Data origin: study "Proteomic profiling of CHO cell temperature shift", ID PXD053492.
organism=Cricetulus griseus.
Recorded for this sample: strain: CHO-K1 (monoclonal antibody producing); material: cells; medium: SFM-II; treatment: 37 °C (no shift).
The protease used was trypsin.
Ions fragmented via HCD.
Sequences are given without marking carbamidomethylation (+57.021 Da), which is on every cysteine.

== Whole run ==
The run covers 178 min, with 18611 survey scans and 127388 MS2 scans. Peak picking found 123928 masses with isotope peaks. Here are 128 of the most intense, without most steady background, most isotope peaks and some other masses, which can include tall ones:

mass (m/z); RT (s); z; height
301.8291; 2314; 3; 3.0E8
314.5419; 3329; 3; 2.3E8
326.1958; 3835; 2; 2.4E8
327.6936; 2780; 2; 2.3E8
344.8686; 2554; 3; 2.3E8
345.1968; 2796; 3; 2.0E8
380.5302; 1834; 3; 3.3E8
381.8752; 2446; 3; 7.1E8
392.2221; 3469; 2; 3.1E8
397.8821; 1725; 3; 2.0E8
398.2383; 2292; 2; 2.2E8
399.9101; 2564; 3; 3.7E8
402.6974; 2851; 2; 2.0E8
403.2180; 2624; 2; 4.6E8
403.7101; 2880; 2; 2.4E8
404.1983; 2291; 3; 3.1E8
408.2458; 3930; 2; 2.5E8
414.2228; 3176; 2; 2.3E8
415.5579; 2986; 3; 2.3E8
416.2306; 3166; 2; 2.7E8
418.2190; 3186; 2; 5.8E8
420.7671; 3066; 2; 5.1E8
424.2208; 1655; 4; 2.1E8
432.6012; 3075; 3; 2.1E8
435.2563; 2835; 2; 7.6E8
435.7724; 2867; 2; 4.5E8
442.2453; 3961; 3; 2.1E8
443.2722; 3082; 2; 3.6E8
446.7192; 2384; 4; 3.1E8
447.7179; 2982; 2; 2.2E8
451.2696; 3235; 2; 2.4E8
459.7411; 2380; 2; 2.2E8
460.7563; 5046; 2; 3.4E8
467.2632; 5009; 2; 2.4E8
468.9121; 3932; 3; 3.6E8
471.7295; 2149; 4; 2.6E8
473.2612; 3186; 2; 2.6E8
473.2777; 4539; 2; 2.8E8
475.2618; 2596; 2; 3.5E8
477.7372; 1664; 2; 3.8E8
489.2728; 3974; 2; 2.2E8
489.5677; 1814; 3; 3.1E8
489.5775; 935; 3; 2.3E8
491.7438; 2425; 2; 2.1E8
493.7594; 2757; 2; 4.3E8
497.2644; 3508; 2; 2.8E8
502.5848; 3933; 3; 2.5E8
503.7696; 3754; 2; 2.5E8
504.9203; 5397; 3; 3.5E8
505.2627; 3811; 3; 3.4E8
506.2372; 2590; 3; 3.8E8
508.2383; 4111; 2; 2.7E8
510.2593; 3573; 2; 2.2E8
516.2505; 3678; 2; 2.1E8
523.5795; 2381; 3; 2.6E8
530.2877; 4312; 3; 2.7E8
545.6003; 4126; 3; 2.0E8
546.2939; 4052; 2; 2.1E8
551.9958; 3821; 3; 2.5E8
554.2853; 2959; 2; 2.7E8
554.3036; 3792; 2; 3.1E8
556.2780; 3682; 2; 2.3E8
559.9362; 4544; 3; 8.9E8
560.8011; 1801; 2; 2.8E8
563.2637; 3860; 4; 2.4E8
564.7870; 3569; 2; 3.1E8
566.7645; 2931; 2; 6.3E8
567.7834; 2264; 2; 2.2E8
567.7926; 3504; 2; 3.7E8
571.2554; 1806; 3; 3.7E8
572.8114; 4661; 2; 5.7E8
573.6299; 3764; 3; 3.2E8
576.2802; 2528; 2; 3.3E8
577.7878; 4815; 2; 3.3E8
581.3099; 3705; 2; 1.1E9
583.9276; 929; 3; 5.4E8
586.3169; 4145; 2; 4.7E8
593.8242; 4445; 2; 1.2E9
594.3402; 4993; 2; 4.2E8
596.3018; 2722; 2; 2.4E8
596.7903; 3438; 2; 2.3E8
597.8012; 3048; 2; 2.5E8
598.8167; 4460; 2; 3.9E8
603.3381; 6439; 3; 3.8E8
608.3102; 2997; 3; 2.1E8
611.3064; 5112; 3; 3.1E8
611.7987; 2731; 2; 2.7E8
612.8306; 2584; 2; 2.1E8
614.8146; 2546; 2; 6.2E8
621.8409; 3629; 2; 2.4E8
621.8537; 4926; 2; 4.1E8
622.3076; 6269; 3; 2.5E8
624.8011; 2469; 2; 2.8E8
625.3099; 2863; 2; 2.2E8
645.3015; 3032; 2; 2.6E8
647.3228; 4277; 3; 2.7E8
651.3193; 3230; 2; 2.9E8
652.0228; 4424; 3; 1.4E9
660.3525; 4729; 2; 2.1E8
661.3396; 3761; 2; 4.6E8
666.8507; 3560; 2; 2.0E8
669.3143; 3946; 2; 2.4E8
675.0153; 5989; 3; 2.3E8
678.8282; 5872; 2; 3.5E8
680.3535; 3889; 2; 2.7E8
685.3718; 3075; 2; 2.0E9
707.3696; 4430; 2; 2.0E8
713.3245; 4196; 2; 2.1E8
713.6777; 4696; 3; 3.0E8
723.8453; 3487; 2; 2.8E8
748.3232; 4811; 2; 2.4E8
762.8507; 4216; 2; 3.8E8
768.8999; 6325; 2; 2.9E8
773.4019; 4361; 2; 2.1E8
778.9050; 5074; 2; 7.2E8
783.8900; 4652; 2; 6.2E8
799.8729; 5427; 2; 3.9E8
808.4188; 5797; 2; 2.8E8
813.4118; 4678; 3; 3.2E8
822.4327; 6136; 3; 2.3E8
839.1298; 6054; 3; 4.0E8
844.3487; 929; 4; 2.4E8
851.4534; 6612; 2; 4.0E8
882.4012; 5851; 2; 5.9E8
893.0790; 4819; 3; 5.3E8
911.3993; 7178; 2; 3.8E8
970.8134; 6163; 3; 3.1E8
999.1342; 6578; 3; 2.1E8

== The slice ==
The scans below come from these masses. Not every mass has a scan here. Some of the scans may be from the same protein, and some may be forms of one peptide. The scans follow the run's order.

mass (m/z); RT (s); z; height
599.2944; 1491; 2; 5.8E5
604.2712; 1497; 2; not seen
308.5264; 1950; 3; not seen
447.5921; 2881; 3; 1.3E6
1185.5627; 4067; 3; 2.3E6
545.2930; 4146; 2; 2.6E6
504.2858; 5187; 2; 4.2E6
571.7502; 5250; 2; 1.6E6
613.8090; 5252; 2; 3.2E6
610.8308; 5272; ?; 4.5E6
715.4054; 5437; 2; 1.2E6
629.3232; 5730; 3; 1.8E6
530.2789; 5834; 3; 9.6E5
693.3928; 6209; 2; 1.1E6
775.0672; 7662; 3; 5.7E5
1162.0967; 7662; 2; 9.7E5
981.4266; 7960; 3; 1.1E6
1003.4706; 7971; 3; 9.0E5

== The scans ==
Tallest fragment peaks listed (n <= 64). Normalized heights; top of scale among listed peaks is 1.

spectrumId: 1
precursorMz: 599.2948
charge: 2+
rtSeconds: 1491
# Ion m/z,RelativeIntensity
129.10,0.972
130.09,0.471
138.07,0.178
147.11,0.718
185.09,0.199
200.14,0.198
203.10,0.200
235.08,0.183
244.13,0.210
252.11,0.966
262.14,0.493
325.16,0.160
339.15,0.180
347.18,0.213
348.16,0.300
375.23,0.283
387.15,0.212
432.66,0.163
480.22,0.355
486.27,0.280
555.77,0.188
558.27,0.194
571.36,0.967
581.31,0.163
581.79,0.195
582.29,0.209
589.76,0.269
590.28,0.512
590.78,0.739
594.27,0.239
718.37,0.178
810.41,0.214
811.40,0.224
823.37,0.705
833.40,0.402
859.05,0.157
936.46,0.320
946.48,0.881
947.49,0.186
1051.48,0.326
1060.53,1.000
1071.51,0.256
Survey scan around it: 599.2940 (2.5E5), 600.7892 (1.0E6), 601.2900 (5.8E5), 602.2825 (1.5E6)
Peaks accounted for:
129.10	y1-18
130.09	y1-17
147.11	y1
235.08	b2-17
244.13	y2-18
252.11	b2
262.14	y2
339.15	b6-18^2
347.18	b3-18
348.16	b6^2
375.23	y3
480.22	b4
590.28	precursor-18^2
590.78	precursor-17^2
594.27	b5
718.37	y6
823.37	b7
833.40	y7
936.46	b8
946.48	y8
1051.48	b9
1060.53	y9
Top hit: HNLDNTQLDK
Est. probability: 99%
Competing matches: n/a
From: Protein SCAF11-like protein (H671_2g5574, A0A061IFK5)

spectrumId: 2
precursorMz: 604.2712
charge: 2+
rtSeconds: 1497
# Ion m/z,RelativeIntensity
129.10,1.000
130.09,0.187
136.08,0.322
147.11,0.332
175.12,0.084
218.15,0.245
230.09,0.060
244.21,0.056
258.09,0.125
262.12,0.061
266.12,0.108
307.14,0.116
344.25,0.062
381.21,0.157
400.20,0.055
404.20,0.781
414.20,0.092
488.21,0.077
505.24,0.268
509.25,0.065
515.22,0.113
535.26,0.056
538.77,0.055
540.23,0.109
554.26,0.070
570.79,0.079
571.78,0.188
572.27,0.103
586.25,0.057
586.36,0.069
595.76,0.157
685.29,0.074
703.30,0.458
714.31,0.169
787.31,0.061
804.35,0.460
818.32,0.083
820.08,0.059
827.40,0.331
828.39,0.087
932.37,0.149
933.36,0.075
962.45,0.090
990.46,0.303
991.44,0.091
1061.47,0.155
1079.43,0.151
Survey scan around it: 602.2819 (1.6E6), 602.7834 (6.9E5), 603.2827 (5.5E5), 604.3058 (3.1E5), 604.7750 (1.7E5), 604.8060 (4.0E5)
Peaks accounted for:
129.10	y1-18
130.09	y1-17
147.11	y1
230.09	PC-28 internal
258.09	PC internal
262.12	FN internal
307.14	y2
404.20	y3
488.21	b4-17
505.24	b4
540.23	y9^2
595.76	precursor-17^2
685.29	y6-18
703.30	y6
787.31	b7-17
804.35	b7
818.32	y7
932.37	y8
1079.43	y9
Top hit: KFNDPSDPCK
Est. probability: 99%
Competing matches: n/a
From: ATP-dependent RNA helicase SUPV3L1, mitochondrial (Supv3l1, G3H6T7)
Likely co-fragmented peptide: GGREDQALYAK [z=2] - y2 218.15, y3 381.21, b5 515.22, b7 714.31, b8 827.40, b9 990.46

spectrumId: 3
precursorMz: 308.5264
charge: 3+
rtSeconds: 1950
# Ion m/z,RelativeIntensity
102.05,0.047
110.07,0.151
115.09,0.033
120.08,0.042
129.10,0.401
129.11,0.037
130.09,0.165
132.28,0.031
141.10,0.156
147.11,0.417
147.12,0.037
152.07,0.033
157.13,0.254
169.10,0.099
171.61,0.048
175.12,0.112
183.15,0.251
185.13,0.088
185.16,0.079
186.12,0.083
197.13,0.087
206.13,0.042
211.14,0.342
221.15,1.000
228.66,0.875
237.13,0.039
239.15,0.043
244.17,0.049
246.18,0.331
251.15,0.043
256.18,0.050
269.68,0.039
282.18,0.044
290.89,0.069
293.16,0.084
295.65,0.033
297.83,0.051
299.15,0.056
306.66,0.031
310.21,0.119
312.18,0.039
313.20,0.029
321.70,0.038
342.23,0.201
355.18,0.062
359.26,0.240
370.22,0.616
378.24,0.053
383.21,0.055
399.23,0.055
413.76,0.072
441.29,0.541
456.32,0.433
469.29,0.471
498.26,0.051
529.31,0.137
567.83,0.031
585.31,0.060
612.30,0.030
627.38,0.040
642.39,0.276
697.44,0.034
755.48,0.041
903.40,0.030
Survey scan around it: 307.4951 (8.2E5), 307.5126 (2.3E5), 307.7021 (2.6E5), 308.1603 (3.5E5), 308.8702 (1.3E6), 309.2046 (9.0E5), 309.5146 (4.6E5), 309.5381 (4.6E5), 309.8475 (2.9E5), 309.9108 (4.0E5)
Peaks accounted for:
102.05	immonium E
129.10	y1-18
129.11	immonium R
130.09	y1-17
141.10	a2
147.11	y1
169.10	b2
244.17	y2
282.18	b3
321.70	y5^2
378.24	y6^2
413.76	y7^2
529.31	y4
642.39	y5
755.48	y6
Top hit: PALLERPK
Est. probability: 99%
Competing matches: n/a
From: G protein pathway suppressor 2 isoform X1 (Gps2, A0A9J7GD08)
Likely co-fragmented peptide: VRGGVPLVK [z=3] - y2 246.18, b2 256.18, b3 313.20, y3 359.26, b4 370.22, y4 456.32, b5 469.29

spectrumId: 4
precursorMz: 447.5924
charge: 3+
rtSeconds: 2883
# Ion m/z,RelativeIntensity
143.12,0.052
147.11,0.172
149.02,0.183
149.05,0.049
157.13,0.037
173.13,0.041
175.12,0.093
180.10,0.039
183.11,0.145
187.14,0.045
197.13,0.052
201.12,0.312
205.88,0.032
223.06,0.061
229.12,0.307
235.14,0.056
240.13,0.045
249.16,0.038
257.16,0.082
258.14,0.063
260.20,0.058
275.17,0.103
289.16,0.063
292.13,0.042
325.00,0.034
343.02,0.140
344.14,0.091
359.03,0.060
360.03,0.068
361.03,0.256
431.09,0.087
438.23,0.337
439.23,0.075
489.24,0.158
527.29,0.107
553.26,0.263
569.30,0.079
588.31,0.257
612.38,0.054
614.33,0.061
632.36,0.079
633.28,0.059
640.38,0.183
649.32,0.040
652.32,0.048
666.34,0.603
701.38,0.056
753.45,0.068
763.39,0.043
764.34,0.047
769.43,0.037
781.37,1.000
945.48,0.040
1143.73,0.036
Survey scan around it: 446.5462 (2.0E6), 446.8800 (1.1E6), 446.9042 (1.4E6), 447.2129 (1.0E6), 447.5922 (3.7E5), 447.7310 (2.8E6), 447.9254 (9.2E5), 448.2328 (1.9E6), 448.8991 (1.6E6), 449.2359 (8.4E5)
Peaks accounted for:
175.12	y1
289.16	y2
489.24	y4
527.29	b4
588.31	y5
640.38	b5
753.45	b6
Top hit: LREQLLVAENR
Est. probability: 90%
Competing matches: n/a
From: CAP-GLY domain containing linker protein 2 (Clip2, A0A8C2M1F0)
Likely co-fragmented peptide: IDIDYQK [z=2] - y1 147.11, b2 229.12, y2 275.17, y3 438.23, y4 553.26, y5 666.34, y6 781.37

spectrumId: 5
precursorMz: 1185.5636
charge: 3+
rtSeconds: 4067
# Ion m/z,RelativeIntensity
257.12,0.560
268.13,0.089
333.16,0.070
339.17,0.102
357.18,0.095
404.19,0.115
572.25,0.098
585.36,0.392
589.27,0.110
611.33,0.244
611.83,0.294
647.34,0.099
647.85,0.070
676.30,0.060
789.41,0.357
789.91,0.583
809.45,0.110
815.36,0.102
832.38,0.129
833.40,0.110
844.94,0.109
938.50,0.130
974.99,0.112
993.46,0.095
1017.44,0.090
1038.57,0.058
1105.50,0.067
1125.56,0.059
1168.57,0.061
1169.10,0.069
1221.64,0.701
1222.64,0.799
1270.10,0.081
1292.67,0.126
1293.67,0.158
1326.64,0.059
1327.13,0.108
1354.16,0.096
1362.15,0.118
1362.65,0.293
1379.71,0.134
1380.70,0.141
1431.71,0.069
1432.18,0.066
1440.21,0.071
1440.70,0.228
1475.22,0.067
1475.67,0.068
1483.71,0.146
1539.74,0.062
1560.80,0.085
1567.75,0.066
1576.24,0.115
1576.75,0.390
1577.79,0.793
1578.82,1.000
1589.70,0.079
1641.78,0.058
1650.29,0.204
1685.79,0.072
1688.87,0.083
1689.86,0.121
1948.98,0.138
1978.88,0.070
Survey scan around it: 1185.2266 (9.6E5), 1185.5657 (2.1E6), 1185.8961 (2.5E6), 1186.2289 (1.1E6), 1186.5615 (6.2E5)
Peaks accounted for:
257.12	b3
333.16	FGQ internal
357.18	PTSA internal
404.19	b4
572.25	b6-17
585.36	y5
589.27	b6
611.33	y11^2
611.83	y11^2 iso1
676.30	b7
789.41	y15^2
789.91	y15^2 iso1
809.45	y7
815.36	b9-17
844.94	y16-17^2
938.50	y8
974.99	y19^2
1168.57	y23^2
1221.64	y11
1222.64	y11 iso1
1292.67	y12
1293.67	y12 iso1
1326.64	y26^2
1327.13	y26^2 iso1
1362.15	y27^2
1362.65	y27^2 iso1
1379.71	y13
1440.21	y29^2
1475.22	y30-17^2
1483.71	y30^2
1560.80	y15-17
1567.75	y32-17^2
1576.24	y32^2
1576.75	y32^2 iso1
1589.70	b17-17
1688.87	y16-17
1689.86	y16-17 iso1
1948.98	y19
Top hit: NAAFGQSGVANSDSNSVGN[+0.9840]AQPTSAPSVESHPVLEK
Est. probability: 25%
Competing matches: NAAFGQSGVANSDSNSVGNAQ[+0.9840]PTSAPSVESHPVLEK (prob. 15%)
The peaks do not settle the modification site.
From: YTH domain-containing family protein (Ythdf1, A0A8C2QJ66), if the peptide is right

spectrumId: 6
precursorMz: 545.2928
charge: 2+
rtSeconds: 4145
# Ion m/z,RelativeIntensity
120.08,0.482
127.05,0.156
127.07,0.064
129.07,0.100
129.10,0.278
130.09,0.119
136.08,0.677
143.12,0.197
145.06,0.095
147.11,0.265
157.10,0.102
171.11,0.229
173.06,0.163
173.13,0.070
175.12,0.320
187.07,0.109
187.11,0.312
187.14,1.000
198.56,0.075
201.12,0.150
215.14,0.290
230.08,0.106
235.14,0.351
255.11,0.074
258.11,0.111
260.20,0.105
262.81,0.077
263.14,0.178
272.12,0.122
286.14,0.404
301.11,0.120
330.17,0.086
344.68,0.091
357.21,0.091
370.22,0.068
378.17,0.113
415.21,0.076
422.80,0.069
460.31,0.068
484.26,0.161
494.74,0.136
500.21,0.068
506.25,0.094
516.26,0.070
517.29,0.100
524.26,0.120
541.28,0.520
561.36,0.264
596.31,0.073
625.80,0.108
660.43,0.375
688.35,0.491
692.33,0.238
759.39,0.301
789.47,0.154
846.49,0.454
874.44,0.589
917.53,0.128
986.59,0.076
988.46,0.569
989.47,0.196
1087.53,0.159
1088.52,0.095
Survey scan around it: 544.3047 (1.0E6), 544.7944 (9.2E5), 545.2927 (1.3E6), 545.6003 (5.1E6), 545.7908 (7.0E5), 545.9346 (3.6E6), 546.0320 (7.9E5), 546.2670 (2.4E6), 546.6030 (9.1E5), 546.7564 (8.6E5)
Peaks accounted for:
129.10	y1-18
130.09	y1-17
145.06	a2
147.11	y1
173.06	b2
260.20	y2
301.11	b4
460.31	y4
561.36	y5
660.43	y6
789.47	y7
846.49	y8
917.53	y9
Top hit: GDAGEVTSLLK
Est. probability: 99%
Competing matches: n/a
From: NGFI-A-binding protein 2 (Nab2, G3HW31)
Likely co-fragmented peptide: LGDVYVNDAFGTAHR [z=3] - b2 171.11, y1 175.12, b3 286.14, y4 484.26, y5 541.28, y6 688.35, y7 759.39, y9 988.46, y10 1087.53

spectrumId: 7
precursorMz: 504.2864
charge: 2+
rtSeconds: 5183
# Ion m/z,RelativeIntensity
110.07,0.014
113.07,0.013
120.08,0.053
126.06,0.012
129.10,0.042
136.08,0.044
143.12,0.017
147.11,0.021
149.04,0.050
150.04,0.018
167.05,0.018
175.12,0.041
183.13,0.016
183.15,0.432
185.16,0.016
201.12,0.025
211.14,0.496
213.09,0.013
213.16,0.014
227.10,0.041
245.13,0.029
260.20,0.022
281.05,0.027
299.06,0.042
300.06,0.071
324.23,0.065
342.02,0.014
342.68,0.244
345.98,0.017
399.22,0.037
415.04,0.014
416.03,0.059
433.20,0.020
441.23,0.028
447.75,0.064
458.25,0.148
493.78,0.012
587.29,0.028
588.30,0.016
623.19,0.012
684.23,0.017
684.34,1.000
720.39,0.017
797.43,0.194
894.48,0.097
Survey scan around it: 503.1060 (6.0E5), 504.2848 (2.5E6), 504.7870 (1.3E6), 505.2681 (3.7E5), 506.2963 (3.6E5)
Peaks accounted for:
175.12	y1
183.15	a2
211.14	b2
227.10	PE internal
324.23	b3
342.68	y5^2
399.22	y6^2
441.23	y3-17
447.75	y7^2
458.25	y3
587.29	y4
684.34	y5
797.43	y6
894.48	y7
Top hit: LPLPEPWR
Est. probability: 99%
Competing matches: n/a
From: MYG1 exonuclease isoform X1 (Myg1, G3HV49)

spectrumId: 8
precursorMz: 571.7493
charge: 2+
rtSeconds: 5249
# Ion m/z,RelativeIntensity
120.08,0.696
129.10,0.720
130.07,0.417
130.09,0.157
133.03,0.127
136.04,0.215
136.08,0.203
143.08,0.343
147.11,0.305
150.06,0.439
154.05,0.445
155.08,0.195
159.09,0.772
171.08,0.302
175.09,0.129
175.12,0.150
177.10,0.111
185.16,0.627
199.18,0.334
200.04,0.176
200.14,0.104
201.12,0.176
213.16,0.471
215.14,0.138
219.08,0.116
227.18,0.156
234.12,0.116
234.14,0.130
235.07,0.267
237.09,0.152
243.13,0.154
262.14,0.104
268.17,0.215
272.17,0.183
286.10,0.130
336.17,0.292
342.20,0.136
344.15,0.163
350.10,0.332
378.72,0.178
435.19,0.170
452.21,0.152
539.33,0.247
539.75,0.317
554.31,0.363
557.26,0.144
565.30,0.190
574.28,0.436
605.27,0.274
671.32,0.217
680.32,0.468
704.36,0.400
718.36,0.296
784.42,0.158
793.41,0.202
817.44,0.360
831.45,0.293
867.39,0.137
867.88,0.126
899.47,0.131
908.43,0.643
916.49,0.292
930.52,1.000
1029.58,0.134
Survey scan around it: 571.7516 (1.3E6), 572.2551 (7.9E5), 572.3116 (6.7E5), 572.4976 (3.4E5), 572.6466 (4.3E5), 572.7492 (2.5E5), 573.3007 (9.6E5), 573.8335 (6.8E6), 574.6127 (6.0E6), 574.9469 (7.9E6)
Peaks accounted for:
120.08	immonium F
159.09	immonium W
171.08	b2-64
175.12	y1
235.07	b2
286.10	b3-64
350.10	b3
539.75	precursor-64^2
605.27	y4-18
680.32	y5
793.41	y6
908.43	y7
Top hit: M[+15.9949]SDIGDWFR
Est. probability: 98%
Competing matches: n/a
From: Derlin (LOC103161457, A0A8C2QG81)
Likely co-fragmented peptide: TKTENPLVLIDEVDK [z=3] - y1 147.11, y2 262.14, b5 574.28, y6 718.36, b7 784.42, y7 831.45, y8 930.52

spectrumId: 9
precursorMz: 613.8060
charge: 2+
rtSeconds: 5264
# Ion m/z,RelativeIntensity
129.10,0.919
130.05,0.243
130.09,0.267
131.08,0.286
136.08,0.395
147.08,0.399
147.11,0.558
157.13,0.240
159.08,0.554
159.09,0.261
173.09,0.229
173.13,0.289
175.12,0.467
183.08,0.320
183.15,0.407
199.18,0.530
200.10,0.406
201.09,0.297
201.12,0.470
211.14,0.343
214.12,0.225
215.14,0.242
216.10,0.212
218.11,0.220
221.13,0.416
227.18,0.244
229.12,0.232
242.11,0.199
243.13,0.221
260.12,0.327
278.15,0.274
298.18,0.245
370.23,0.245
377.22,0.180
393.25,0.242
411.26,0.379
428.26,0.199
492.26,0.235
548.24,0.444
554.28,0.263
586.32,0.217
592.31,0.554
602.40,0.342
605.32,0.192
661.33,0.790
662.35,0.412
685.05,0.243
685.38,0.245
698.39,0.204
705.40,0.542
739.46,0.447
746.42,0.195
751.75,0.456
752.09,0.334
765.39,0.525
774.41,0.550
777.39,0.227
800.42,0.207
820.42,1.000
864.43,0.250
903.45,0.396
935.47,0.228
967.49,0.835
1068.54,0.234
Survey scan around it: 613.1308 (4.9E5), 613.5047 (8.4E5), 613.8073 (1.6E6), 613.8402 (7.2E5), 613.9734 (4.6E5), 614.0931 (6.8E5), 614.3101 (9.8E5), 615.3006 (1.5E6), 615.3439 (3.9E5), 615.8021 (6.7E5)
Peaks accounted for:
129.10	y1-18
130.09	y1-17
131.08	a2
147.11	y1
159.08	b2
242.11	b3-18
260.12	b3
278.15	y2
377.22	y3
554.28	y10-18^2
592.31	y5
705.40	y6
820.42	y7
967.49	y8
1068.54	y9
Top hit: TGTFDLSQVMK
Est. probability: 99%
Competing matches: n/a
From: DNA-directed RNA polymerase (I79_009193, G3HF40)

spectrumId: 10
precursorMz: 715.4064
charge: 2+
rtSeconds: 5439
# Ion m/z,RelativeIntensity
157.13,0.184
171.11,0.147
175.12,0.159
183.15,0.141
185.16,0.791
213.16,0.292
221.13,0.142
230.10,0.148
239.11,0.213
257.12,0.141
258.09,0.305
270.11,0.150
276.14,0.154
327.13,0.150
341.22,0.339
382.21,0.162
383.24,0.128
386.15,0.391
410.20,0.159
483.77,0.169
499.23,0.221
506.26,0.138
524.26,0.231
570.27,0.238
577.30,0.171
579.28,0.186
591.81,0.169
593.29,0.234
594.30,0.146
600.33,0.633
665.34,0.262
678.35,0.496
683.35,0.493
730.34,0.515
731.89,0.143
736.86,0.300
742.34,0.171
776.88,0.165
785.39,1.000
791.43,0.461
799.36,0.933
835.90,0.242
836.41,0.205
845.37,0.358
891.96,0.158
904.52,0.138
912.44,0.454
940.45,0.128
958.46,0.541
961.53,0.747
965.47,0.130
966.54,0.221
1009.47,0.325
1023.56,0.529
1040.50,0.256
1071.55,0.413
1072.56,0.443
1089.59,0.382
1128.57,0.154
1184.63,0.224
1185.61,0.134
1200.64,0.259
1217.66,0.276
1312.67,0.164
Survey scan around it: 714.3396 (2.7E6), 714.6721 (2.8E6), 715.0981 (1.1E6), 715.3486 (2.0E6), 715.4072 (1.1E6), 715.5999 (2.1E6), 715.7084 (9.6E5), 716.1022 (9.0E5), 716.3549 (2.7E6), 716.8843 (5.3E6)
Peaks accounted for:
185.16	a2
213.16	b2
341.22	b3
506.26	y4
577.30	y5
600.33	y11-18^2
678.35	y6
791.43	y7
904.52	y8
961.53	y9
1072.56	y10-17
1089.59	y10
Top hit: LVQQGLLTADMLK
Est. probability: 99%
Competing matches: n/a
From: ATP-dependent RNA helicase SUPV3L1, mitochondrial (Supv3l1, G3H6T7)
Likely co-fragmented peptide: KYESAYGIQFTPCQLLLDHANSSSK [z=4] - b5 579.28, y6 593.29, y7 730.34, b7 799.36, y8 845.37, b8 912.44, y9 958.46, b9 1040.50, y10 1071.55

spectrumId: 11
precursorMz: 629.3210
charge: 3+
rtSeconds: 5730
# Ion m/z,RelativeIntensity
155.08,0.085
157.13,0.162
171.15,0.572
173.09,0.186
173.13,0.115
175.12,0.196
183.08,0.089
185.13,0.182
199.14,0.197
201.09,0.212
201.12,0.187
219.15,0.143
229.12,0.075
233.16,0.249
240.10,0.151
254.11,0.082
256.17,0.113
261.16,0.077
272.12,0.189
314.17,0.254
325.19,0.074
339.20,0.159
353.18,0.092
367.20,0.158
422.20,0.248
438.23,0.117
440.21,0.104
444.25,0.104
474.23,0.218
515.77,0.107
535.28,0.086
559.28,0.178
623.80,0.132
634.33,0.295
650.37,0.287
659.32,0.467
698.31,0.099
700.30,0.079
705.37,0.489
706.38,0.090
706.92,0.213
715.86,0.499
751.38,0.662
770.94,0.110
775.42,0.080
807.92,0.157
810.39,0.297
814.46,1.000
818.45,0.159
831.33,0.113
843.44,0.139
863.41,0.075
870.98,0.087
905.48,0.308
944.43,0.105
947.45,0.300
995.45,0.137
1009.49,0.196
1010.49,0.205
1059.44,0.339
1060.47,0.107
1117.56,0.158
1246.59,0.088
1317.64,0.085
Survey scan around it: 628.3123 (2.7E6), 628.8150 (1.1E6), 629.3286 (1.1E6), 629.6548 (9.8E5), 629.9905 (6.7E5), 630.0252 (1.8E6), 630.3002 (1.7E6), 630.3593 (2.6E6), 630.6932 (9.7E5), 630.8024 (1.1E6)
Peaks accounted for:
173.09	a2
175.12	y1
183.08	b2-18
201.09	b2
254.11	b3-18
256.17	AAL internal
272.12	b3
314.17	LAE internal
367.20	b4-18
438.23	b5-18
474.23	y8^2
559.28	y10^2
623.80	y11^2
650.37	y6
659.32	y12^2
715.86	y13^2
751.38	y14^2
807.92	y15^2
810.39	y7
843.44	y16^2
947.45	y8
1117.56	y10
1246.59	y11
1317.64	y12
Top hit: EAALALAEGLHCGSALFR
Est. probability: 99%
Competing matches: n/a
From: Deoxyhypusine hydroxylase (Dohh, A0A3L7HHJ9)

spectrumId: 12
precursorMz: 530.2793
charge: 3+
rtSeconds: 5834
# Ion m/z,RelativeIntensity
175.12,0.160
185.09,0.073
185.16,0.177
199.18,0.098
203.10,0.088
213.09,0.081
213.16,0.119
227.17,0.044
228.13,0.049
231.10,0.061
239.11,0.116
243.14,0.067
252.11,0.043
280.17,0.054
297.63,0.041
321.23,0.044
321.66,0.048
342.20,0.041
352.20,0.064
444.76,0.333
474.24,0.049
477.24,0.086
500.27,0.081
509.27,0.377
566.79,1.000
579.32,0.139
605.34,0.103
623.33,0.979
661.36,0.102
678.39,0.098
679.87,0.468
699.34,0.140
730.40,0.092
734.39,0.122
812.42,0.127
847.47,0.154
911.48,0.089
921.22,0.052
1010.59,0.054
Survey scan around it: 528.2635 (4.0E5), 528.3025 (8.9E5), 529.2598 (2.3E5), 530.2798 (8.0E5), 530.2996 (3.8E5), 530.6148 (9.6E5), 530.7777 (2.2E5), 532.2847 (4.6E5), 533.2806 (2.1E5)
Peaks accounted for:
175.12	y1
199.18	LL-28 internal
203.10	a2
213.09	b2-18
227.17	LL internal
231.10	b2
444.76	y7^2
500.27	y8-18^2
509.27	y8^2
566.79	y9^2
623.33	y10^2
661.36	y5
679.87	y11^2
699.34	b12-17^2
730.40	y12^2
Top hit: ETLLDEARPLFER
Est. probability: 99%
Competing matches: n/a
From: Deoxyhypusine hydroxylase (Dohh, A0A3L7HHJ9)

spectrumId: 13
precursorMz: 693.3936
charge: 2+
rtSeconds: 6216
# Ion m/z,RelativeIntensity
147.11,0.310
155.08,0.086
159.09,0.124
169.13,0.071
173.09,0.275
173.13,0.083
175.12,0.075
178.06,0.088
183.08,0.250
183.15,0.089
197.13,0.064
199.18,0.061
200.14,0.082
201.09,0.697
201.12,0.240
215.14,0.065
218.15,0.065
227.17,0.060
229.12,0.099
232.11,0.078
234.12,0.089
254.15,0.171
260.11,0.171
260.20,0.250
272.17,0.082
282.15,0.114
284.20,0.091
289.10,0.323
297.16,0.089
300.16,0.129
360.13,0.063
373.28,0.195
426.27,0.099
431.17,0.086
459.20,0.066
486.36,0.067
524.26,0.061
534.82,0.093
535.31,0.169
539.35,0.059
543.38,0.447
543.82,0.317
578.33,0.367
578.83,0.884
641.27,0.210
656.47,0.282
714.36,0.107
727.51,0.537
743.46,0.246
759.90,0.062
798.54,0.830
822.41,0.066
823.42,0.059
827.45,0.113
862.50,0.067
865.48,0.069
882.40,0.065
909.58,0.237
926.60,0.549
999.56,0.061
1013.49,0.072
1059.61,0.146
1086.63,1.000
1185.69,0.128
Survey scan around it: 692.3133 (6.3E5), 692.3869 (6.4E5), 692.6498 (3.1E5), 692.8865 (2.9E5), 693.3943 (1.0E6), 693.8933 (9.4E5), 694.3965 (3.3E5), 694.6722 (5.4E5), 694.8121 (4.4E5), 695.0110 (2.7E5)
Peaks accounted for:
147.11	y1
173.09	a2
183.08	b2-18
199.18	LI-28 internal
201.09	b2
227.17	LI internal
232.11	VC-28 internal
260.11	VC internal
260.20	y2
282.15	b3-18
284.20	LGL internal
289.10	CQ internal
300.16	b3
360.13	CQA internal
373.28	y3
431.17	CQAA internal
459.20	AVCQ internal
486.36	y4
535.31	y10-17^2
543.38	y5
543.82	y10^2
641.27	b6-18
656.47	y6
727.51	y7
798.54	y8
882.40	b9-18
909.58	y9-17
926.60	y9
1086.63	y10
1185.69	y11
Top hit: EAVCQAALGLILK
Est. probability: 99%
Competing matches: n/a
From: Methylcrotonoyl-CoA carboxylase subunit alpha, mitochondrial (Mccc1, A0A9J7F194)

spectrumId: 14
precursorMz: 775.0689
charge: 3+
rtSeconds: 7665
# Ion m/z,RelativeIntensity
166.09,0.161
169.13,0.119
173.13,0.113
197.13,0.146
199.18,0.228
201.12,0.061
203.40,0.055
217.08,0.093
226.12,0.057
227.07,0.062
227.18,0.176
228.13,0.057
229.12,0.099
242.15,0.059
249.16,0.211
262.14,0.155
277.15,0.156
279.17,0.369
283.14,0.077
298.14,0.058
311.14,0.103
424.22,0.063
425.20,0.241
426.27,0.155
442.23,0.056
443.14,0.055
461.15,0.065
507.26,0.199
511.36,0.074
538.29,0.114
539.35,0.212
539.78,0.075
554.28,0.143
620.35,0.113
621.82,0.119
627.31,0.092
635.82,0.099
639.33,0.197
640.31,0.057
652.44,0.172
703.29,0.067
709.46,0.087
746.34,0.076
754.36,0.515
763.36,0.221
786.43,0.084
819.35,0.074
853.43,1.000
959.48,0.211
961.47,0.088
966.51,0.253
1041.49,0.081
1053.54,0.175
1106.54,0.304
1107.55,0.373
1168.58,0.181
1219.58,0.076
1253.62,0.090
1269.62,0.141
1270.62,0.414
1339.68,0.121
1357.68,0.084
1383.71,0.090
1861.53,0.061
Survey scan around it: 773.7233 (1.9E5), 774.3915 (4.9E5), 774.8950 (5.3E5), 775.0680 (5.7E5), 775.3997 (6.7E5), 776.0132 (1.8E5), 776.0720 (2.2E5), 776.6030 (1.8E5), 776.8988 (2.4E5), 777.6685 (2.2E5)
Peaks accounted for:
173.13	SI-28 internal
199.18	a2
201.12	SI internal
217.08	SE internal
227.18	b2
242.15	QL internal
249.16	LY-28 internal
262.14	y2
277.15	LY internal
425.20	y3
426.27	b4
461.15	SEED internal
511.36	a5
538.29	y4
539.35	b5
639.33	y5
640.31	y11-18^2
652.44	b6
709.46	b7
754.36	y6
853.43	y7
966.51	y8
1053.54	y9
1168.58	y10
1253.62	b12-17
1339.68	b13-18
1357.68	b13
Top hit: LLAQLLGTSEEDSIVDTLYDK
Est. probability: 99%
Competing matches: n/a
From: MYG1 exonuclease isoform X1 (Myg1, G3HV49)

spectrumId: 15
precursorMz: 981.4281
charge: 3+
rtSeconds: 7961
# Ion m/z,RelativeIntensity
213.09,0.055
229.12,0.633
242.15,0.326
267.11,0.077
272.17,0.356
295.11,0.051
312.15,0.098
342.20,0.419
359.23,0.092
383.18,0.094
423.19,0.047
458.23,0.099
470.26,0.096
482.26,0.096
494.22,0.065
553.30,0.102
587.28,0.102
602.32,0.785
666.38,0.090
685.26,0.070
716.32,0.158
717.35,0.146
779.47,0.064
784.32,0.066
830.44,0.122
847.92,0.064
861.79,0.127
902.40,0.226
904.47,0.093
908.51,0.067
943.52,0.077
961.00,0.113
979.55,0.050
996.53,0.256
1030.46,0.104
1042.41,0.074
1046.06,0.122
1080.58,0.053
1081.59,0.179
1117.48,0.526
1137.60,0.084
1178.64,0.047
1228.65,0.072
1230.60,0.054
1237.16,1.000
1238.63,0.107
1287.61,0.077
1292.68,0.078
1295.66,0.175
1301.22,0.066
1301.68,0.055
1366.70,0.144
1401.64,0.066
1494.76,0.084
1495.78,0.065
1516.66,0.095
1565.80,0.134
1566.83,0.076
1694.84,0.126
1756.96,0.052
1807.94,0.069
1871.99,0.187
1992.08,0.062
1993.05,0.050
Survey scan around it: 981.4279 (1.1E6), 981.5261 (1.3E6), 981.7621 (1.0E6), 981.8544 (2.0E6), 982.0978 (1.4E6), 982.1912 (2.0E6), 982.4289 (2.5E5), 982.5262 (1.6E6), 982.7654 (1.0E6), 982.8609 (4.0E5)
Peaks accounted for:
267.11	a2
272.17	y2
295.11	b2
458.23	y4
587.28	y5
685.26	b5
716.32	y6
784.32	b6
902.40	y7
1030.46	y8
1042.41	b8
1117.48	y9
1287.61	y11
1401.64	y12
1516.66	y13
Top hit: MYENFVEEVDAVDNGISQWEEGEPR
Est. probability: 99%
Competing matches: n/a
From: MYG1 exonuclease isoform X1 (Myg1, G3HV49)
Likely co-fragmented peptide: DLLQPDVAVALLEAQAGTGHIIDPATSAR [z=3] - b2 229.12, b3 342.20, b4 470.26, y6 602.32, y7 717.35, y8 830.44, y9 943.52, y10 1080.58, y11 1137.60, y13 1295.66, y14 1366.70, y15 1494.76, y16 1565.80, y17 1694.84

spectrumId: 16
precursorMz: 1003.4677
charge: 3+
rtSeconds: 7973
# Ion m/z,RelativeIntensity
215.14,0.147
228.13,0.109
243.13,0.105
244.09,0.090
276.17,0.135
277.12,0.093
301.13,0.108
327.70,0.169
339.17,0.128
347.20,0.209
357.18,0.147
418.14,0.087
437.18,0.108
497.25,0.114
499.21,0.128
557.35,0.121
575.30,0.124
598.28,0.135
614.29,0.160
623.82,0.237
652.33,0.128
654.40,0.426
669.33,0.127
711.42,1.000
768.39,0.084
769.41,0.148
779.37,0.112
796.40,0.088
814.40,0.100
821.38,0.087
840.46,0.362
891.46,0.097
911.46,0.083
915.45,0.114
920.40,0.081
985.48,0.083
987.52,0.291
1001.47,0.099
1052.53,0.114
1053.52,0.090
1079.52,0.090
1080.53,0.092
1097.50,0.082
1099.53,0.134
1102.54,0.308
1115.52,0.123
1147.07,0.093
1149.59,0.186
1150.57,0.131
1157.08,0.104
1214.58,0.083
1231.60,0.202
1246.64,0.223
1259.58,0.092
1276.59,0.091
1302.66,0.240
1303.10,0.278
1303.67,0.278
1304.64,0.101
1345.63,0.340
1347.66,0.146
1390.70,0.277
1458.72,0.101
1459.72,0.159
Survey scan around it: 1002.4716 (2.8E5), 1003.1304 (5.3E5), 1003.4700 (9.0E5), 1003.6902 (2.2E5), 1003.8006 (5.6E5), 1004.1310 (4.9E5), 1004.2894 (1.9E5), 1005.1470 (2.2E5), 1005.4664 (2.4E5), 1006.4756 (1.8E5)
Peaks accounted for:
215.14	a2
228.13	LN internal
243.13	b2
244.09	NE internal
276.17	y2
277.12	FE internal
301.13	NW internal
327.70	y6^2
339.17	b3-18
347.20	y3
357.18	b3
418.14	CEQ internal
557.35	y5
614.29	b5
654.40	y6
711.42	y7
796.40	b7-18
814.40	b7
840.46	y8
985.48	b9
987.52	y9
1097.50	y19^2
1102.54	y10
1115.52	b10-17
1214.58	y11-17
1231.60	y11
1345.63	y12
1458.72	y13
1459.72	y13 iso1
Top hit: ELNWASINGFCEQLNEDFEGPPLATR isolated at M+1
Est. probability: 98%
Competing matches: n/a
From: ADP-ribosylation factor-binding protein GGA1 isoform X2 (Gga1, A0A3L7I329)

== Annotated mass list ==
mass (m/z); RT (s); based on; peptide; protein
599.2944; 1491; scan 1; HNLDNTQLDK; Protein SCAF11-like protein (A0A061IFK5)
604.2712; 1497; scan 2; KFNDPSDPCK; Supv3l1
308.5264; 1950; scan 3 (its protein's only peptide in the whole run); PALLERPK; Gps2 (rests on one peptide)
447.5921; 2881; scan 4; LREQLLVAENR; Clip2
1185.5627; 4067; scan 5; NAAFGQSGVANSDSNSVGN[+0.9840]AQPTSAPSVESHPVLEK (only a guess); Ythdf1, if the peptide is right
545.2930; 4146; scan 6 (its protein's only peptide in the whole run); GDAGEVTSLLK; Nab2 (rests on one peptide)
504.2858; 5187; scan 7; LPLPEPWR; Myg1
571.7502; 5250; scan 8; M[+15.9949]SDIGDWFR; Derlin (A0A8C2QG81)
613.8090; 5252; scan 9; TGTFDLSQVMK; DNA-directed RNA polymerase (G3HF40)
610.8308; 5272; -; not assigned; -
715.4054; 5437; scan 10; LVQQGLLTADMLK; Supv3l1
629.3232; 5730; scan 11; EAALALAEGLHCGSALFR; Dohh
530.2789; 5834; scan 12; ETLLDEARPLFER; Dohh
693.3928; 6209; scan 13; EAVCQAALGLILK; Mccc1
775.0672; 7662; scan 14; LLAQLLGTSEEDSIVDTLYDK; Myg1
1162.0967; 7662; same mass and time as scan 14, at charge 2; LLAQLLGTSEEDSIVDTLYDK; Myg1
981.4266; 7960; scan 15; MYENFVEEVDAVDNGISQWEEGEPR; Myg1
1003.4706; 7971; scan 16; ELNWASINGFCEQLNEDFEGPPLATR isolated at M+1; Gga1

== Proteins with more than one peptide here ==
- Scans 2 and 10: 2 peptides of ATP-dependent RNA helicase SUPV3L1, mitochondrial (Supv3l1, G3H6T7). These scans cover residues 410-419 and 737-749 of its 779 residues.
- Scans 7, 14 and 15: 3 peptides of MYG1 exonuclease isoform X1 (Myg1, G3HV49). These scans cover residues 143-188 and 317-324 of its 381 residues.
- Scans 11 and 12: 2 peptides of Deoxyhypusine hydroxylase (Dohh, A0A3L7HHJ9). These scans cover residues 164-176 and 190-207 of its 302 residues.